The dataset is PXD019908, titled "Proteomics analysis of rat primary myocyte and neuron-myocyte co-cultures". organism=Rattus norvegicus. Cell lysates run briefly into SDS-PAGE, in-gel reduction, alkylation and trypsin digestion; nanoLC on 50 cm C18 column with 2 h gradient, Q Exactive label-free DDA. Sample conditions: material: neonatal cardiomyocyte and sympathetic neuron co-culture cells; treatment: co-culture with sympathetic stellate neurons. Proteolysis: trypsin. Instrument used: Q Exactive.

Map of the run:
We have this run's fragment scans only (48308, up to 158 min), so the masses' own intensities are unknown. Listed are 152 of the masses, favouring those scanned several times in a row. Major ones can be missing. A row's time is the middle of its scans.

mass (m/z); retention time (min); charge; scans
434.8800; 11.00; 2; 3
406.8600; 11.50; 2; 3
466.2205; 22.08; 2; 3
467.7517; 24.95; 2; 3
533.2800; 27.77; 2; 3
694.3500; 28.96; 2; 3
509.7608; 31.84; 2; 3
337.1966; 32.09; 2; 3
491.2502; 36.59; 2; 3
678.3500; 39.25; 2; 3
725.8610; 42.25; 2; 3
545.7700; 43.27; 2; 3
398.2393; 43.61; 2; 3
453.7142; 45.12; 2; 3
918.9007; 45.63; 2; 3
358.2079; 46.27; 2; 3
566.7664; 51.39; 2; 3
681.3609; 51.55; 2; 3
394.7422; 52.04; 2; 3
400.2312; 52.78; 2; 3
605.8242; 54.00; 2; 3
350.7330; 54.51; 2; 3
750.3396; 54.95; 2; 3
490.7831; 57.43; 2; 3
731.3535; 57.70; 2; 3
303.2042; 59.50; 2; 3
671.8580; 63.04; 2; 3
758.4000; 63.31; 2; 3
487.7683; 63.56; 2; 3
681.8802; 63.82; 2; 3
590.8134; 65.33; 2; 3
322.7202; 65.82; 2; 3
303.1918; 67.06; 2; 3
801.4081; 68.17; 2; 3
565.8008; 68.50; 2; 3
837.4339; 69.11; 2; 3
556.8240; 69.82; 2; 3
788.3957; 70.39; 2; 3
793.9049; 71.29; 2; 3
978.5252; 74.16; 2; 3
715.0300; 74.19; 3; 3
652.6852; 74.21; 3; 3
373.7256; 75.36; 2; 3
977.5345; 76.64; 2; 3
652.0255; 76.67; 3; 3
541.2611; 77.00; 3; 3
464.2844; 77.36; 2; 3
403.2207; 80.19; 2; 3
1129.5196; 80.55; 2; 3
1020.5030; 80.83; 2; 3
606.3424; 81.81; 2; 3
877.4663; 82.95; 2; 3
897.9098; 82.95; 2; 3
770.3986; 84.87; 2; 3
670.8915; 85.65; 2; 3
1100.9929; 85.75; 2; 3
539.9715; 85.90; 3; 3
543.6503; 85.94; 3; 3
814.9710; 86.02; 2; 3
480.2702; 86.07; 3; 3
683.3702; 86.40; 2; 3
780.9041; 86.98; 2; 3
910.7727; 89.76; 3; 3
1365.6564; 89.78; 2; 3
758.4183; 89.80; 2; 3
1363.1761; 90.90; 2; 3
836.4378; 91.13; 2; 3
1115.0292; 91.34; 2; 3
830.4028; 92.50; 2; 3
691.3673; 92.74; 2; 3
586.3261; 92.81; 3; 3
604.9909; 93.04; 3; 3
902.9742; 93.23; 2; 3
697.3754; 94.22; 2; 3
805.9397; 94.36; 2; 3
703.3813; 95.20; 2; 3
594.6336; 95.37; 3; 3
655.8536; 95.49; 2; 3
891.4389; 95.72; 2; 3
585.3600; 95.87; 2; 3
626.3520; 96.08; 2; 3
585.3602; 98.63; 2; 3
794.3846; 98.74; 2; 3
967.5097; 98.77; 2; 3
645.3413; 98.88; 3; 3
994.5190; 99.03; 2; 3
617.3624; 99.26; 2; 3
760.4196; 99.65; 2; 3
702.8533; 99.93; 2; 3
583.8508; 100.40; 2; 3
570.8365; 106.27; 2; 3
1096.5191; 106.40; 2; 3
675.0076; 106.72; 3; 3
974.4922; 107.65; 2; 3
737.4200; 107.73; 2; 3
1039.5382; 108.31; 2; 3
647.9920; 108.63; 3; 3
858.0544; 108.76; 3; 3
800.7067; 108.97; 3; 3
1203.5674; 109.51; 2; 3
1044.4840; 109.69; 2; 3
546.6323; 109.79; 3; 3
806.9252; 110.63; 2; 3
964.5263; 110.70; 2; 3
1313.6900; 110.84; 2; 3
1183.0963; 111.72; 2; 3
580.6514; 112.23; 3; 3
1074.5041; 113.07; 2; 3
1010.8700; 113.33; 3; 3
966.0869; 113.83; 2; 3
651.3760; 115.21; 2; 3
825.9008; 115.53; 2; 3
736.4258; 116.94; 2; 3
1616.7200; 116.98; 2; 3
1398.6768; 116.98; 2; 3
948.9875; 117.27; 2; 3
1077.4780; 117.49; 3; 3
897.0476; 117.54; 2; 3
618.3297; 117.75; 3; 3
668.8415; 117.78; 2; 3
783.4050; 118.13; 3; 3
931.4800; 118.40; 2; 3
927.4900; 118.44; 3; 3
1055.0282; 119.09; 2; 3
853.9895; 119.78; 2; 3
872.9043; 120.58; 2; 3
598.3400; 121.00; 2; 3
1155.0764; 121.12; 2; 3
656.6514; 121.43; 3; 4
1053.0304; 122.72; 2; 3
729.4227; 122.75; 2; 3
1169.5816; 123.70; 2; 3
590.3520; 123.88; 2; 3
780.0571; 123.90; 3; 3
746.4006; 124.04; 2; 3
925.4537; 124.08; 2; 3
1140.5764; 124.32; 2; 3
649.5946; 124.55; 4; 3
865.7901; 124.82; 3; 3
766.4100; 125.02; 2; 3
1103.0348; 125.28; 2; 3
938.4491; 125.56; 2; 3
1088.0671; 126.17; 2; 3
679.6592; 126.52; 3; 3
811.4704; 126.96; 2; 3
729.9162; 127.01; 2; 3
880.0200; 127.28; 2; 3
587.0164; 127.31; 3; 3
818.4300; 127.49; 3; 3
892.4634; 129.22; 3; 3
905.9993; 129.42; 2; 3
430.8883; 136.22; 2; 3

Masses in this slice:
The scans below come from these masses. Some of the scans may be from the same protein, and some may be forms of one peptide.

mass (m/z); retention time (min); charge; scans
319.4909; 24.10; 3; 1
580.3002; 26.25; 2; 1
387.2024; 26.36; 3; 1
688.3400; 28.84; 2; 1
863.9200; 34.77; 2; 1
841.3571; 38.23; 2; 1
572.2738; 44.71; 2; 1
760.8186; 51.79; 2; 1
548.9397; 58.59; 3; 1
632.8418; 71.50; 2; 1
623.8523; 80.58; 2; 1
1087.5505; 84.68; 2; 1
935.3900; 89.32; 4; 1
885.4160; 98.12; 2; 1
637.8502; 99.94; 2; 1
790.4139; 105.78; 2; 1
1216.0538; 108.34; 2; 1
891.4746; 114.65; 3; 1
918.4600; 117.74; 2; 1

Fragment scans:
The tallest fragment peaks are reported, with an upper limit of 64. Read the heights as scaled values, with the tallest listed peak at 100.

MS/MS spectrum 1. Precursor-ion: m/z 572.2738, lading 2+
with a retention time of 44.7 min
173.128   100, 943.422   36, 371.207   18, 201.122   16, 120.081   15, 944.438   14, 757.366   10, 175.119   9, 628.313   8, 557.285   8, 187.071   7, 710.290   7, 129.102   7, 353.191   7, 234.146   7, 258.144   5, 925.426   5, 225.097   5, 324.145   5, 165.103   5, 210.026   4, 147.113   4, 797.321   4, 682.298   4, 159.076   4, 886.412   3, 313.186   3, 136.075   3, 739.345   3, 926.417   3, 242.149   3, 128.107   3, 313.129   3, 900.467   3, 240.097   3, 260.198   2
Fragment matches: 147.11 (y1 +K), 234.15 (y2 +S), 371.21 (y3 +H), 557.29 (y4 +W), 628.31 (y5 +A), 757.37 (y6 +E), 886.41 (y7 +E), 943.42 (y8 +G), 201.12 (b2 +SL), 258.14 (b3 +G), 129.10 (y1-H2O), 353.19 (y3-H2O), 739.35 (y6-H2O), 925.43 (y8-H2O), 926.42 (y8-NH3), 173.13 (a2), 159.08 (int. GE-CO), 187.07 (int. GE), 324.15 (int. WH)
Likeliest peptide: SLGEEAWHSK
Confidence: 0.99
Lower-ranked matches: none close

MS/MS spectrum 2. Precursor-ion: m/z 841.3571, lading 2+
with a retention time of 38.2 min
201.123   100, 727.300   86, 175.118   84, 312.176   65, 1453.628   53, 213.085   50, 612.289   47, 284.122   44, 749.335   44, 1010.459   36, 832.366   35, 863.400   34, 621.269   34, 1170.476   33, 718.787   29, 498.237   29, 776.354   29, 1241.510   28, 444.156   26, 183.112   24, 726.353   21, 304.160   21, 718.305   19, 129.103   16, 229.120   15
Fragment matches: 175.12 (y1 +R), 312.18 (y2 +H), 498.24 (y4 +GE), 612.29 (y5 +N), 749.34 (y6 +H), 863.40 (y7 +N), 1010.46 (y8 +F), 1170.48 (y9 +C[Carbamidomethyl]), 621.27 (y10(2+) +A), 1453.63 (y12 +PD), 727.30 (y12(2+)), 229.12 (b2 +EV), 1241.51 (b11), 718.31 (y12-H2O(2+)), 718.79 (y12-NH3(2+)), 201.12 (a2), 832.37 (prec-H2O(2+)), 444.16 (int. PDAC[Carbamidomethyl])
Likeliest peptide: EVPDAC[Carbamidomethyl]FNHNGEHR
Confidence: 0.99
Lower-ranked matches: none close

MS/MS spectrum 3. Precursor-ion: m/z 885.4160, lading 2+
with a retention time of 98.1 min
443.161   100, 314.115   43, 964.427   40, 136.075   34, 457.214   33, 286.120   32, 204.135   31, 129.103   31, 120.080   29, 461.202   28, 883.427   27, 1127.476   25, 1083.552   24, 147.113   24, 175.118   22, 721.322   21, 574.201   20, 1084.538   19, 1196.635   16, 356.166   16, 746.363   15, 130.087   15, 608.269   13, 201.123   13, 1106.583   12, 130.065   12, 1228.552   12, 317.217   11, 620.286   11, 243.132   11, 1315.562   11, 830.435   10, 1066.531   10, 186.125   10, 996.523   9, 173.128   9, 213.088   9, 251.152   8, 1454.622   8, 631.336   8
Fragment matches: 147.11 (y1 +K), 204.14 (y2 +G), 317.22 (y3 +L), 631.34 (y6 +AEN), 746.36 (y7 +D), 883.43 (y8 +H), 996.52 (y9 +L), 1083.55 (y10 +S), 1196.64 (y11 +L), 314.12 (b3 +C[Pyro-carbamidomethyl]GI), 443.16 (b4 +E), 574.20 (b5 +M), 129.10 (y1-H2O), 130.09 (y1-NH3), 186.13 (y2-H2O), 1066.53 (y10-NH3), 286.12 (a3), 173.13 (int. LS-CO), 201.12 (int. LS), 243.13 (int. IE), 251.15 (int. LH)
Likeliest peptide: C[Pyro-carbamidomethyl]GIEMLSLHDAENLGK
Confidence: 0.70
Lower-ranked matches: none close

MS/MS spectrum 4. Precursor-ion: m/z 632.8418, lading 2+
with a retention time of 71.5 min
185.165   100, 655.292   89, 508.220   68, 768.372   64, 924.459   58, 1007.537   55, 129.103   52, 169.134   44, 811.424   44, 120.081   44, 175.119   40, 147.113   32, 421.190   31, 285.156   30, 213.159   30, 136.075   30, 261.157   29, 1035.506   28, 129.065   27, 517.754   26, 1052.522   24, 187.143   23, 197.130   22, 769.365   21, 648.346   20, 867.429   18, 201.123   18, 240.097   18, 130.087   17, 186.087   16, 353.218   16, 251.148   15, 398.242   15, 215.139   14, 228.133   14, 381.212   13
Fragment matches: 147.11 (y1 +K), 261.16 (y3 +GG), 421.19 (y4 +C[Carbamidomethyl]), 508.22 (y5 +S), 655.29 (y6 +F), 768.37 (y7 +I), 867.43 (y8 +V), 924.46 (y9 +G), 1052.52 (y10 +Q), 213.16 (b2 +LV), 398.24 (b4 +QG), 129.10 (y1-H2O), 130.09 (y1-NH3), 1035.51 (y10-NH3), 517.75 (y10-H2O(2+)), 381.21 (b4-NH3), 185.17 (a2), 186.09 (int. QG), 228.13 (int. VQ), 285.16 (int. VQG), 120.08 (F immonium)
Likeliest peptide: LVQGVIFSC[Carbamidomethyl]GGK
Confidence: 0.99
Lower-ranked matches: none close

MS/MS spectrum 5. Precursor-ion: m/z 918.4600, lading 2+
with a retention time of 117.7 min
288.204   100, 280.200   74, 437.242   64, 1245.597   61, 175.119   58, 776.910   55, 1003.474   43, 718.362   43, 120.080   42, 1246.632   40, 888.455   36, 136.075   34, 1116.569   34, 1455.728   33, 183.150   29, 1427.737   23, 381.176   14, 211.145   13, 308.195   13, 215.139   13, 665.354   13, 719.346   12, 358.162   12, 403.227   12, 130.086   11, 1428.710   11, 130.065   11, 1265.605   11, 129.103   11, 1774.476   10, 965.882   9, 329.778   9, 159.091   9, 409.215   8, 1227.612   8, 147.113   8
Fragment matches: 175.12 (y1 +R), 288.20 (y2 +I), 403.23 (y3 +D), 718.36 (y5 +WE), 888.46 (y7 +AV), 1003.47 (y8 +D), 1116.57 (y9 +L), 1245.60 (y10 +E), 1455.73 (y12 +PI), 776.91 (y13(2+) +P), 381.18 (b4), 1227.61 (y10-H2O), 183.15 (int. PI-CO), 211.15 (int. PI), 308.20 (int. PPI), 358.16 (int. ELD), 159.09 (W immonium)
Likeliest peptide: [Gln->pyro-Glu]-QATPPIELDAVWEDIR
Confidence: 0.99
Lower-ranked matches: none close

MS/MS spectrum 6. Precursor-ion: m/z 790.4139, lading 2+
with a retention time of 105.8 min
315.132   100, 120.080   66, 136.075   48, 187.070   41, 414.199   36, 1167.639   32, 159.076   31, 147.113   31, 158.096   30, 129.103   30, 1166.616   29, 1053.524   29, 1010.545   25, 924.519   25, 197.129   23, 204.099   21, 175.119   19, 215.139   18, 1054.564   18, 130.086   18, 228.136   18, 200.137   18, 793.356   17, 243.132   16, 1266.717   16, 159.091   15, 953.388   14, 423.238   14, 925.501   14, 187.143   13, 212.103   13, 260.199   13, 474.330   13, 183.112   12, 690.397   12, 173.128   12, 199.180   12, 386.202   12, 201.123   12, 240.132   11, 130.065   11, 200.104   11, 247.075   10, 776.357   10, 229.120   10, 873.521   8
Fragment matches: 147.11 (y1 +K), 260.20 (y2 +L), 474.33 (y4 +TL), 690.40 (y6 +SE), 924.52 (y8 +SF), 1166.62 (y10 +LE), 187.07 (b2 +DA), 315.13 (b3 +Q), 414.20 (b4 +V), 129.10 (y1-H2O), 130.09 (y1-NH3), 159.08 (a2), 386.20 (a4), 187.14 (int. TL-CO), 197.13 (int. TL-H2O), 200.10 (int. AQ), 200.14 (int. QV-CO), 215.14 (int. TL), 228.14 (int. QV), 243.13 (int. LE), 120.08 (F immonium)
Likeliest peptide: DAQVLESFSETLLK
Confidence: 0.99
Lower-ranked matches: none close

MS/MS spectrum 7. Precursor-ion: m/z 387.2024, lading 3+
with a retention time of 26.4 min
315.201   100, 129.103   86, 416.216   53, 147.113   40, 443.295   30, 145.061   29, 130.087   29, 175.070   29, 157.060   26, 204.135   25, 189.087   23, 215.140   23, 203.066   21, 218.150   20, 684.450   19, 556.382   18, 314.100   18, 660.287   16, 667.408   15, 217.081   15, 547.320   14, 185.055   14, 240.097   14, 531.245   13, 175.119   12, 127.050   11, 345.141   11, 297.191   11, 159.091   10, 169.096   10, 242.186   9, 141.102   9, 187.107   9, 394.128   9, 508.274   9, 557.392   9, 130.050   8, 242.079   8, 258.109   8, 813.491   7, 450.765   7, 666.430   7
Fragment matches: 147.11 (y1 +K), 218.15 (y2 +A), 315.20 (y3 +P), 443.30 (y4 +K), 556.38 (y5 +L), 684.45 (y6 +Q), 813.49 (y7 +E), 450.77 (y8(2+) +S), 508.27 (y9(2+) +D), 145.06 (b2 +GS), 129.10 (y1-H2O), 130.09 (y1-NH3), 297.19 (y3-H2O), 667.41 (y6-NH3), 127.05 (b2-H2O), 242.08 (b3-H2O), 141.10 (int. PA-CO), 169.10 (int. PA), 175.07 (int. SD-CO), 185.06 (int. SD-H2O), 189.09 (int. SE-CO), 203.07 (int. SD), 217.08 (int. SE), 240.10 (int. EQ-H2O), 242.19 (int. LK), 258.11 (int. EQ), 345.14 (int. SEQ)
Likeliest peptide: GSDSEQLKPAK
Confidence: 0.99
Lower-ranked matches: none close

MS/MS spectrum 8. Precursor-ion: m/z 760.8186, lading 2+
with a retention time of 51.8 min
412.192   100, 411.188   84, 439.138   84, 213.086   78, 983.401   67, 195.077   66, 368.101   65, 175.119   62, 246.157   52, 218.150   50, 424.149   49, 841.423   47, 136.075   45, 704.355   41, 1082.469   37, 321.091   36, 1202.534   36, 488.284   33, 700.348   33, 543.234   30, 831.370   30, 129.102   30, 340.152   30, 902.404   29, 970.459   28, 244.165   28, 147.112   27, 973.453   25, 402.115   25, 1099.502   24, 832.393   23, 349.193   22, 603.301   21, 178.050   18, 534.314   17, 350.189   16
Fragment matches: 175.12 (y1 +R), 246.16 (y2 +A), 488.28 (y4 +LE), 603.30 (y5 +D), 704.36 (y6 +T), 841.42 (y7 +H), 970.46 (y8 +E), 1099.50 (y9 +E), 321.09 (b2 +[Acetyl]-MM[Oxidation]), 1082.47 (y9-NH3)
Likeliest peptide: [Acetyl]-MM[Oxidation]TEEHTDLEAR
Confidence: 0.70
Lower-ranked matches: [Acetyl]-M[Oxidation]MTEEHTDLEAR (0.30)
The doubt is over which residue is modified.

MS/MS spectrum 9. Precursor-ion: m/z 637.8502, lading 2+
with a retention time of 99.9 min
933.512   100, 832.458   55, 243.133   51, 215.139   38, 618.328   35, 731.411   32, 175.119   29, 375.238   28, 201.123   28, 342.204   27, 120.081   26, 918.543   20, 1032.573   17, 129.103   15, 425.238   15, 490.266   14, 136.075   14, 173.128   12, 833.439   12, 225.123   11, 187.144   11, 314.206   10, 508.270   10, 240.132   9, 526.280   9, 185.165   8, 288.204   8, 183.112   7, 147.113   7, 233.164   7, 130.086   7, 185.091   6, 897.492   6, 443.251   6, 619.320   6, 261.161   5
Fragment matches: 175.12 (y1 +R), 288.20 (y2 +I), 375.24 (y3 +S), 490.27 (y4 +D), 618.33 (y5 +Q), 731.41 (y6 +L), 832.46 (y7 +T), 933.51 (y8 +T), 1032.57 (y9 +V), 243.13 (b2 +[Formyl]-TI), 342.20 (b3 +V), 443.25 (b4 +T), 508.27 (y9-NH3(2+)), 225.12 (b2-H2O), 425.24 (b4-H2O), 215.14 (a2), 314.21 (a3), 173.13 (int. VT-CO), 183.11 (int. VT-H2O), 201.12 (int. VT)
Likeliest peptide: [Formyl]-TIVTTLQDSIR
Confidence: 0.90
Lower-ranked matches: none close

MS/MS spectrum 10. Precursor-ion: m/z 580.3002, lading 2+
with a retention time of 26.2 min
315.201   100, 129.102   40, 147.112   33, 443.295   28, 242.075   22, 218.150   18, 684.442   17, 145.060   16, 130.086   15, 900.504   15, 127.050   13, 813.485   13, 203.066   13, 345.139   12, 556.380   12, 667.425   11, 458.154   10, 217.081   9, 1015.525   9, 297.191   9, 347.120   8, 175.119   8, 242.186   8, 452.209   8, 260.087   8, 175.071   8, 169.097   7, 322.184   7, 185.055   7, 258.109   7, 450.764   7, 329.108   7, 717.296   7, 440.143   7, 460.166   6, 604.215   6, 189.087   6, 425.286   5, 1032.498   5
Same neutral mass as scan 7, in a different charge state and at about the same time. Shared peaks include scan 7's y1, y2, y3, y4, y5, y6, y7 and y8(2+).
Fragment matches: 147.11 (y1 +K), 218.15 (y2 +A), 315.20 (y3 +P), 443.30 (y4 +K), 556.38 (y5 +L), 684.44 (y6 +Q), 813.49 (y7 +E), 900.50 (y8 +S), 450.76 (y8(2+)), 1015.53 (y9 +D), 145.06 (b2 +GS), 260.09 (b3 +D), 347.12 (b4 +S), 604.22 (b6 +EQ), 717.30 (b7 +L), 129.10 (y1-H2O), 130.09 (y1-NH3), 297.19 (y3-H2O), 425.29 (y4-H2O), 667.43 (y6-NH3), 127.05 (b2-H2O), 242.08 (b3-H2O), 329.11 (b4-H2O), 458.15 (b5-H2O), 169.10 (int. PA), 175.07 (int. SD-CO), 185.06 (int. SD-H2O), 189.09 (int. SE-CO), 203.07 (int. SD), 217.08 (int. SE), 242.19 (int. LK), 258.11 (int. EQ), 345.14 (int. SEQ), 460.17 (int. DSEQ)
Likeliest peptide: GSDSEQLKPAK
Confidence: 0.99
Lower-ranked matches: none close

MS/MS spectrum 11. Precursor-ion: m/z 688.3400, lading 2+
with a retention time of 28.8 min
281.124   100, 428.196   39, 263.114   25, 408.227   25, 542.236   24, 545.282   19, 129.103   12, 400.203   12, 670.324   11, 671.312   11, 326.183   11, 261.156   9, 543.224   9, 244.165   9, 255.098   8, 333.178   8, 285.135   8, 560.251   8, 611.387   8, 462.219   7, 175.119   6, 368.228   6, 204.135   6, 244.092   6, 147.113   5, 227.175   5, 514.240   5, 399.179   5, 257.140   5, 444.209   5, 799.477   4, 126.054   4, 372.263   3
Fragment matches: -
Likeliest peptide: no peptide assigned

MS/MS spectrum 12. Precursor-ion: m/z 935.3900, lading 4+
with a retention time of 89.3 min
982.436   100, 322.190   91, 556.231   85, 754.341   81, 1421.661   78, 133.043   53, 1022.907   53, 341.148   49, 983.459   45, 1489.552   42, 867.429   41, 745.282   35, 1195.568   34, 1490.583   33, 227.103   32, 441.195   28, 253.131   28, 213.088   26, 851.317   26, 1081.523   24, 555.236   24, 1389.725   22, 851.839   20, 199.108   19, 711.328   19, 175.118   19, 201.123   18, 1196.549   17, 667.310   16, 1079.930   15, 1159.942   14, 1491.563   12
Fragment matches: 175.12 (y1 +R), 322.19 (y2 +F), 667.31 (y5 +ETD), 754.34 (y6 +S), 867.43 (y7 +I), 982.44 (y8 +D), 1081.52 (y9 +V), 1195.57 (y10 +N), 1421.66 (y12 +PE), 711.33 (y12(2+)), 1489.55 (b13), 745.28 (b13(2+)), 851.32 (b15(2+) +PD), 1022.91 (b18(2+) +IDD), 199.11 (int. PE-CO), 201.12 (int. IS), 213.09 (int. PD), 227.10 (int. PE), 341.15 (int. PEN), 556.23 (int. PDIDD), 133.04 (C(cam) immonium)
Likeliest peptide: GDAC[Carbamidomethyl]KDDFDHDNVPDIDDIC[Carbamidomethyl]PENVDISETDFR
Confidence: 0.90
Lower-ranked matches: none close

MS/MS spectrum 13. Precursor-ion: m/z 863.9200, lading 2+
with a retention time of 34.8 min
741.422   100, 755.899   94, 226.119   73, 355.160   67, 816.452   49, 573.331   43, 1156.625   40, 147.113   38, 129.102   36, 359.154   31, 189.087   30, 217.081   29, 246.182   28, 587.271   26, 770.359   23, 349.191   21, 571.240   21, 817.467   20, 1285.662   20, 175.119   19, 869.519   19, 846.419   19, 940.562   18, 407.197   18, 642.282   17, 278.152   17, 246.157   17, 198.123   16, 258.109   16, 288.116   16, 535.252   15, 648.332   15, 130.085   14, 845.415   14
Fragment matches: 147.11 (y1 +K), 246.18 (y2 +V), 573.33 (y5 +PTE), 741.42 (y7 +PA), 869.52 (y8 +K), 940.56 (y9 +A), 1156.63 (y11 +SE), 1285.66 (y12 +E), 755.90 (y14(2+) +PQ), 217.08 (b2 +SE), 571.24 (b5 +PQE), 129.10 (y1-H2O), 130.09 (y1-NH3), 189.09 (a2), 198.12 (int. PQ-CO), 226.12 (int. PQ), 258.11 (int. QE), 642.28 (int. PQESEA)
Likeliest peptide: SEPQESEAKPAPTEVK
Confidence: 0.90
Lower-ranked matches: none close

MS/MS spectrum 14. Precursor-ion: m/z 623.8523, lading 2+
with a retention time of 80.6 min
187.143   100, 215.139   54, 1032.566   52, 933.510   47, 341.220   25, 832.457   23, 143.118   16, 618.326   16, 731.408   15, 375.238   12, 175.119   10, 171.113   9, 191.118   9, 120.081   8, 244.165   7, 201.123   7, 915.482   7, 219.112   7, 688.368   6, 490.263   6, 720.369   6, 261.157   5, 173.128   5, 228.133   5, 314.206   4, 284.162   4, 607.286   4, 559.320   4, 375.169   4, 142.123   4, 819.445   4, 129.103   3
Compared with scan 9, this peptide measures about 28.00 Da lighter. Shared peaks include that scan's y1, y3, y4, y5, y6, y7, y8 and y9. Shifted by that mass: scan 9's b2 to 215.14, b3 to 314.21.
Fragment matches: 175.12 (y1 +R), 375.24 (y3 +SI), 490.26 (y4 +D), 618.33 (y5 +Q), 731.41 (y6 +L), 832.46 (y7 +T), 933.51 (y8 +T), 1032.57 (y9 +V), 215.14 (b2 +TI), 314.21 (b3 +V), 915.48 (y8-H2O), 187.14 (a2), 173.13 (int. VT-CO), 201.12 (int. VT)
Likeliest peptide: TIVTTLQDSIR
Confidence: 0.99
Lower-ranked matches: none close

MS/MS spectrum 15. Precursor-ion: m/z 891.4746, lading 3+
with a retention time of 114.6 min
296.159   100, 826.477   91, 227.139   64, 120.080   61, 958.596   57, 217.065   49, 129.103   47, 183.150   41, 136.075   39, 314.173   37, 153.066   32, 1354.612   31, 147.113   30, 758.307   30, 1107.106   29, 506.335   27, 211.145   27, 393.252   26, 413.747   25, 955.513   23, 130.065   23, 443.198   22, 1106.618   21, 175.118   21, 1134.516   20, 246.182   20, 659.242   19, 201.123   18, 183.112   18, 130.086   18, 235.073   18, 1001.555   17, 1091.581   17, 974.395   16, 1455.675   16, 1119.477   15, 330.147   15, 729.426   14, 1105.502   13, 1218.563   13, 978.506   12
Fragment matches: -
Likeliest peptide: unidentified

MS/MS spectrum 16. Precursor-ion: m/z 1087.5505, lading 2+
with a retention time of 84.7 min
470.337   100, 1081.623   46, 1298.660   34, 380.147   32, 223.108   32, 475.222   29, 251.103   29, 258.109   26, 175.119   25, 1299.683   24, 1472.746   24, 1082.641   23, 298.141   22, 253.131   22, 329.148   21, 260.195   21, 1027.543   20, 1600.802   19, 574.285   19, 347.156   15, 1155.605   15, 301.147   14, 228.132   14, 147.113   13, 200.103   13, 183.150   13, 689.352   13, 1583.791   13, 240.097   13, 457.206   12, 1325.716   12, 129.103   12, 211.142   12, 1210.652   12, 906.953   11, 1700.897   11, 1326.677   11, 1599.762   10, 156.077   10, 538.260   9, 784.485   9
Fragment matches: 147.11 (y1 +K), 260.20 (y2 +L), 470.34 (y4 +PI), 784.49 (y8), 1081.62 (y11 +PEA), 1210.65 (y12 +E), 1325.72 (y13 +D), 1472.75 (y14 +F), 1600.80 (y15 +Q), 347.16 (b4), 475.22 (b5 +Q), 574.29 (b6 +V), 129.10 (y1-H2O), 1583.79 (y15-NH3), 258.11 (b3-H2O), 329.15 (b4-H2O), 457.21 (b5-H2O), 183.15 (int. PI-CO), 200.10 (int. AQ), 211.14 (int. PI), 228.13 (int. QV), 298.14 (int. PEA)
Likeliest peptide: SSTAQVQFDEPEATGGVPILK
Confidence: 0.99
Lower-ranked matches: none close

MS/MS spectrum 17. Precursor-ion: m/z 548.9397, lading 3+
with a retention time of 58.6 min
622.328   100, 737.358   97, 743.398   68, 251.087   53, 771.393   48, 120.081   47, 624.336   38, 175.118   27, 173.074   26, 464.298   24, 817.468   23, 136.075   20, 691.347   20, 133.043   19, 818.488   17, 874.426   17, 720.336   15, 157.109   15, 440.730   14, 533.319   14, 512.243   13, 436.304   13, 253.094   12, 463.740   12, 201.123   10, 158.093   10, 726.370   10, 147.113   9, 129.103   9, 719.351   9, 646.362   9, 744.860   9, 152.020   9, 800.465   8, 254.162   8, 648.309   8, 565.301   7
Fragment matches: 175.12 (y1 +R), 565.30 (y4 +VQY), 622.33 (y5 +G), 737.36 (y6 +N[Deamidated]), 874.43 (y7 +H), 744.86 (y12(2+)), 254.16 (b2 +RP), 464.30 (b4 +PL), 624.34 (b5 +C[Carbamidomethyl]), 771.39 (b6 +F), 512.24 (b8(2+) +HN[Deamidated]), 157.11 (y1-H2O), 158.09 (y1-NH3), 720.34 (y6-NH3), 436.30 (a4), 743.40 (a6), 253.09 (int. HN[Deamidated]), 120.08 (F immonium), 133.04 (C(cam) immonium), 136.08 (Y immonium)
Likeliest peptide: RPPLC[Carbamidomethyl]FHN[Deamidated]GVQYR
Confidence: 0.99
Lower-ranked matches: none close

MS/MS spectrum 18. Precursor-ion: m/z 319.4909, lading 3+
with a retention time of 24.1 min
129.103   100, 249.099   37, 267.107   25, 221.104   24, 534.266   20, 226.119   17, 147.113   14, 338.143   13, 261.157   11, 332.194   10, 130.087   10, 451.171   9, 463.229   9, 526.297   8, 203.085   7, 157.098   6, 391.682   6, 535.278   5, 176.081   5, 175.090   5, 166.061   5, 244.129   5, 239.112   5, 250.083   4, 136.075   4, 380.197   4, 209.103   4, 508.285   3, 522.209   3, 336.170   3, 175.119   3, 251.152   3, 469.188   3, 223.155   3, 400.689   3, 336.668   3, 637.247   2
Fragment matches: 147.11 (y1 +K), 261.16 (y2 +N), 332.19 (y3 +A), 463.23 (y4 +M), 534.27 (y5 +A), 336.17 (y6(2+) +H), 400.69 (y7(2+) +E), 157.10 (b2 +GV), 130.09 (y1-NH3), 244.13 (y2-NH3), 391.68 (y7-H2O(2+)), 129.10 (a2), 175.09 (int. AM-CO), 203.09 (int. AM), 209.10 (int. HA), 469.19 (int. EHAM)
Likeliest peptide: GVEHAMANK
Confidence: 0.99
Lower-ranked matches: none close

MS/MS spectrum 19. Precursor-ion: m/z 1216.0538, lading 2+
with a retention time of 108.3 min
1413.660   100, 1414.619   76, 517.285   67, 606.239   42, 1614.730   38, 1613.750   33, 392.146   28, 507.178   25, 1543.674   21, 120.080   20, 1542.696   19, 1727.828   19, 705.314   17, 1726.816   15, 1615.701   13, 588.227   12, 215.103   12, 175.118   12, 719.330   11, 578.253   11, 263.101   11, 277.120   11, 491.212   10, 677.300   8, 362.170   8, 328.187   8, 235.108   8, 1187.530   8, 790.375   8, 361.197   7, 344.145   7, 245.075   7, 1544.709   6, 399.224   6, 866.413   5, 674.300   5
Fragment matches: 175.12 (y1 +R), 361.20 (y2 +W), 517.29 (y4 +GV), 866.41 (y7 +SFD), 1187.53 (y10 +GTY), 1413.66 (y12 +PE), 1542.70 (y13 +E), 1613.75 (y14 +A), 1726.82 (y15 +I), 215.10 (b2 +VD), 362.17 (b3 +F), 491.21 (b4 +E), 606.24 (b5 +D), 705.31 (b6 +V), 588.23 (b5-H2O), 235.11 (int. SF), 245.08 (int. ED), 263.10 (int. DF), 277.12 (int. FE), 328.19 (int. DVI), 344.15 (int. EDV), 392.15 (int. DFE), 399.22 (int. DVIA), 120.08 (F immonium), 1727.83 (y15 iso1)
Likeliest peptide: VDFEDVIAEPEGTYSFDGVWR
Confidence: 0.99
Lower-ranked matches: none close

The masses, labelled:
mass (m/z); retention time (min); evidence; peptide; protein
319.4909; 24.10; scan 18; GVEHAMANK; Thbs1
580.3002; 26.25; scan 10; GSDSEQLKPAK; Etfdh
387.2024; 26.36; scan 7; GSDSEQLKPAK; Etfdh
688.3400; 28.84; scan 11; unlabelled; -
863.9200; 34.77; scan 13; SEPQESEAKPAPTEVK; Ncam1
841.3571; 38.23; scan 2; EVPDAC[Carbamidomethyl]FNHNGEHR; Thbs1
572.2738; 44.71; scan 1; SLGEEAWHSK; Ncam1
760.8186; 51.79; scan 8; [Acetyl]-MM[Oxidation]TEEHTDLEAR (site uncertain); Cav3
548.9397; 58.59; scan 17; RPPLC[Carbamidomethyl]FHN[Deamidated]GVQYR; Thbs1
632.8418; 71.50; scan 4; LVQGVIFSC[Carbamidomethyl]GGK; Acsl5
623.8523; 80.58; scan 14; TIVTTLQDSIR; Thbs1
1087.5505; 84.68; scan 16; SSTAQVQFDEPEATGGVPILK; Ncam1
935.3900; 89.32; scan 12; GDAC[Carbamidomethyl]KDDFDHDNVPDIDDIC[Carbamidomethyl]PENVDISETDFR; Thbs1
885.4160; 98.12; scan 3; C[Pyro-carbamidomethyl]GIEMLSLHDAENLGK (uncertain); Acsl5, if the peptide is right
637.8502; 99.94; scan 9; [Formyl]-TIVTTLQDSIR; Thbs1
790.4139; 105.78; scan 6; DAQVLESFSETLLK; Tbcd
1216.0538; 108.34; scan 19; VDFEDVIAEPEGTYSFDGVWR; Cav3
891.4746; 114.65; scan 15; unlabelled; -
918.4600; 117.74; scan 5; [Gln->pyro-Glu]-QATPPIELDAVWEDIR; Prpf40a

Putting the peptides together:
- Scans 1, 13 and 16: 3 peptides of Neural cell adhesion molecule 1 (Ncam1, P13596). These scans cover residues 523-543, 550-559 and 827-842 of its 858 residues.
- Scans 2, 9, 12, 14, 17 and 18: 5 peptides of Thrombospondin-1 (Thbs1, A0A0G2JV24). These scans cover residues 290-300, 315-327, 595-608, 634-642 and 928-959 of its 1171 residues.
- Scans 8 and 19: 2 peptides of Caveolin-3 (Cav3, P51638). These scans cover residues 1-12 and 39-59 of its 151 residues.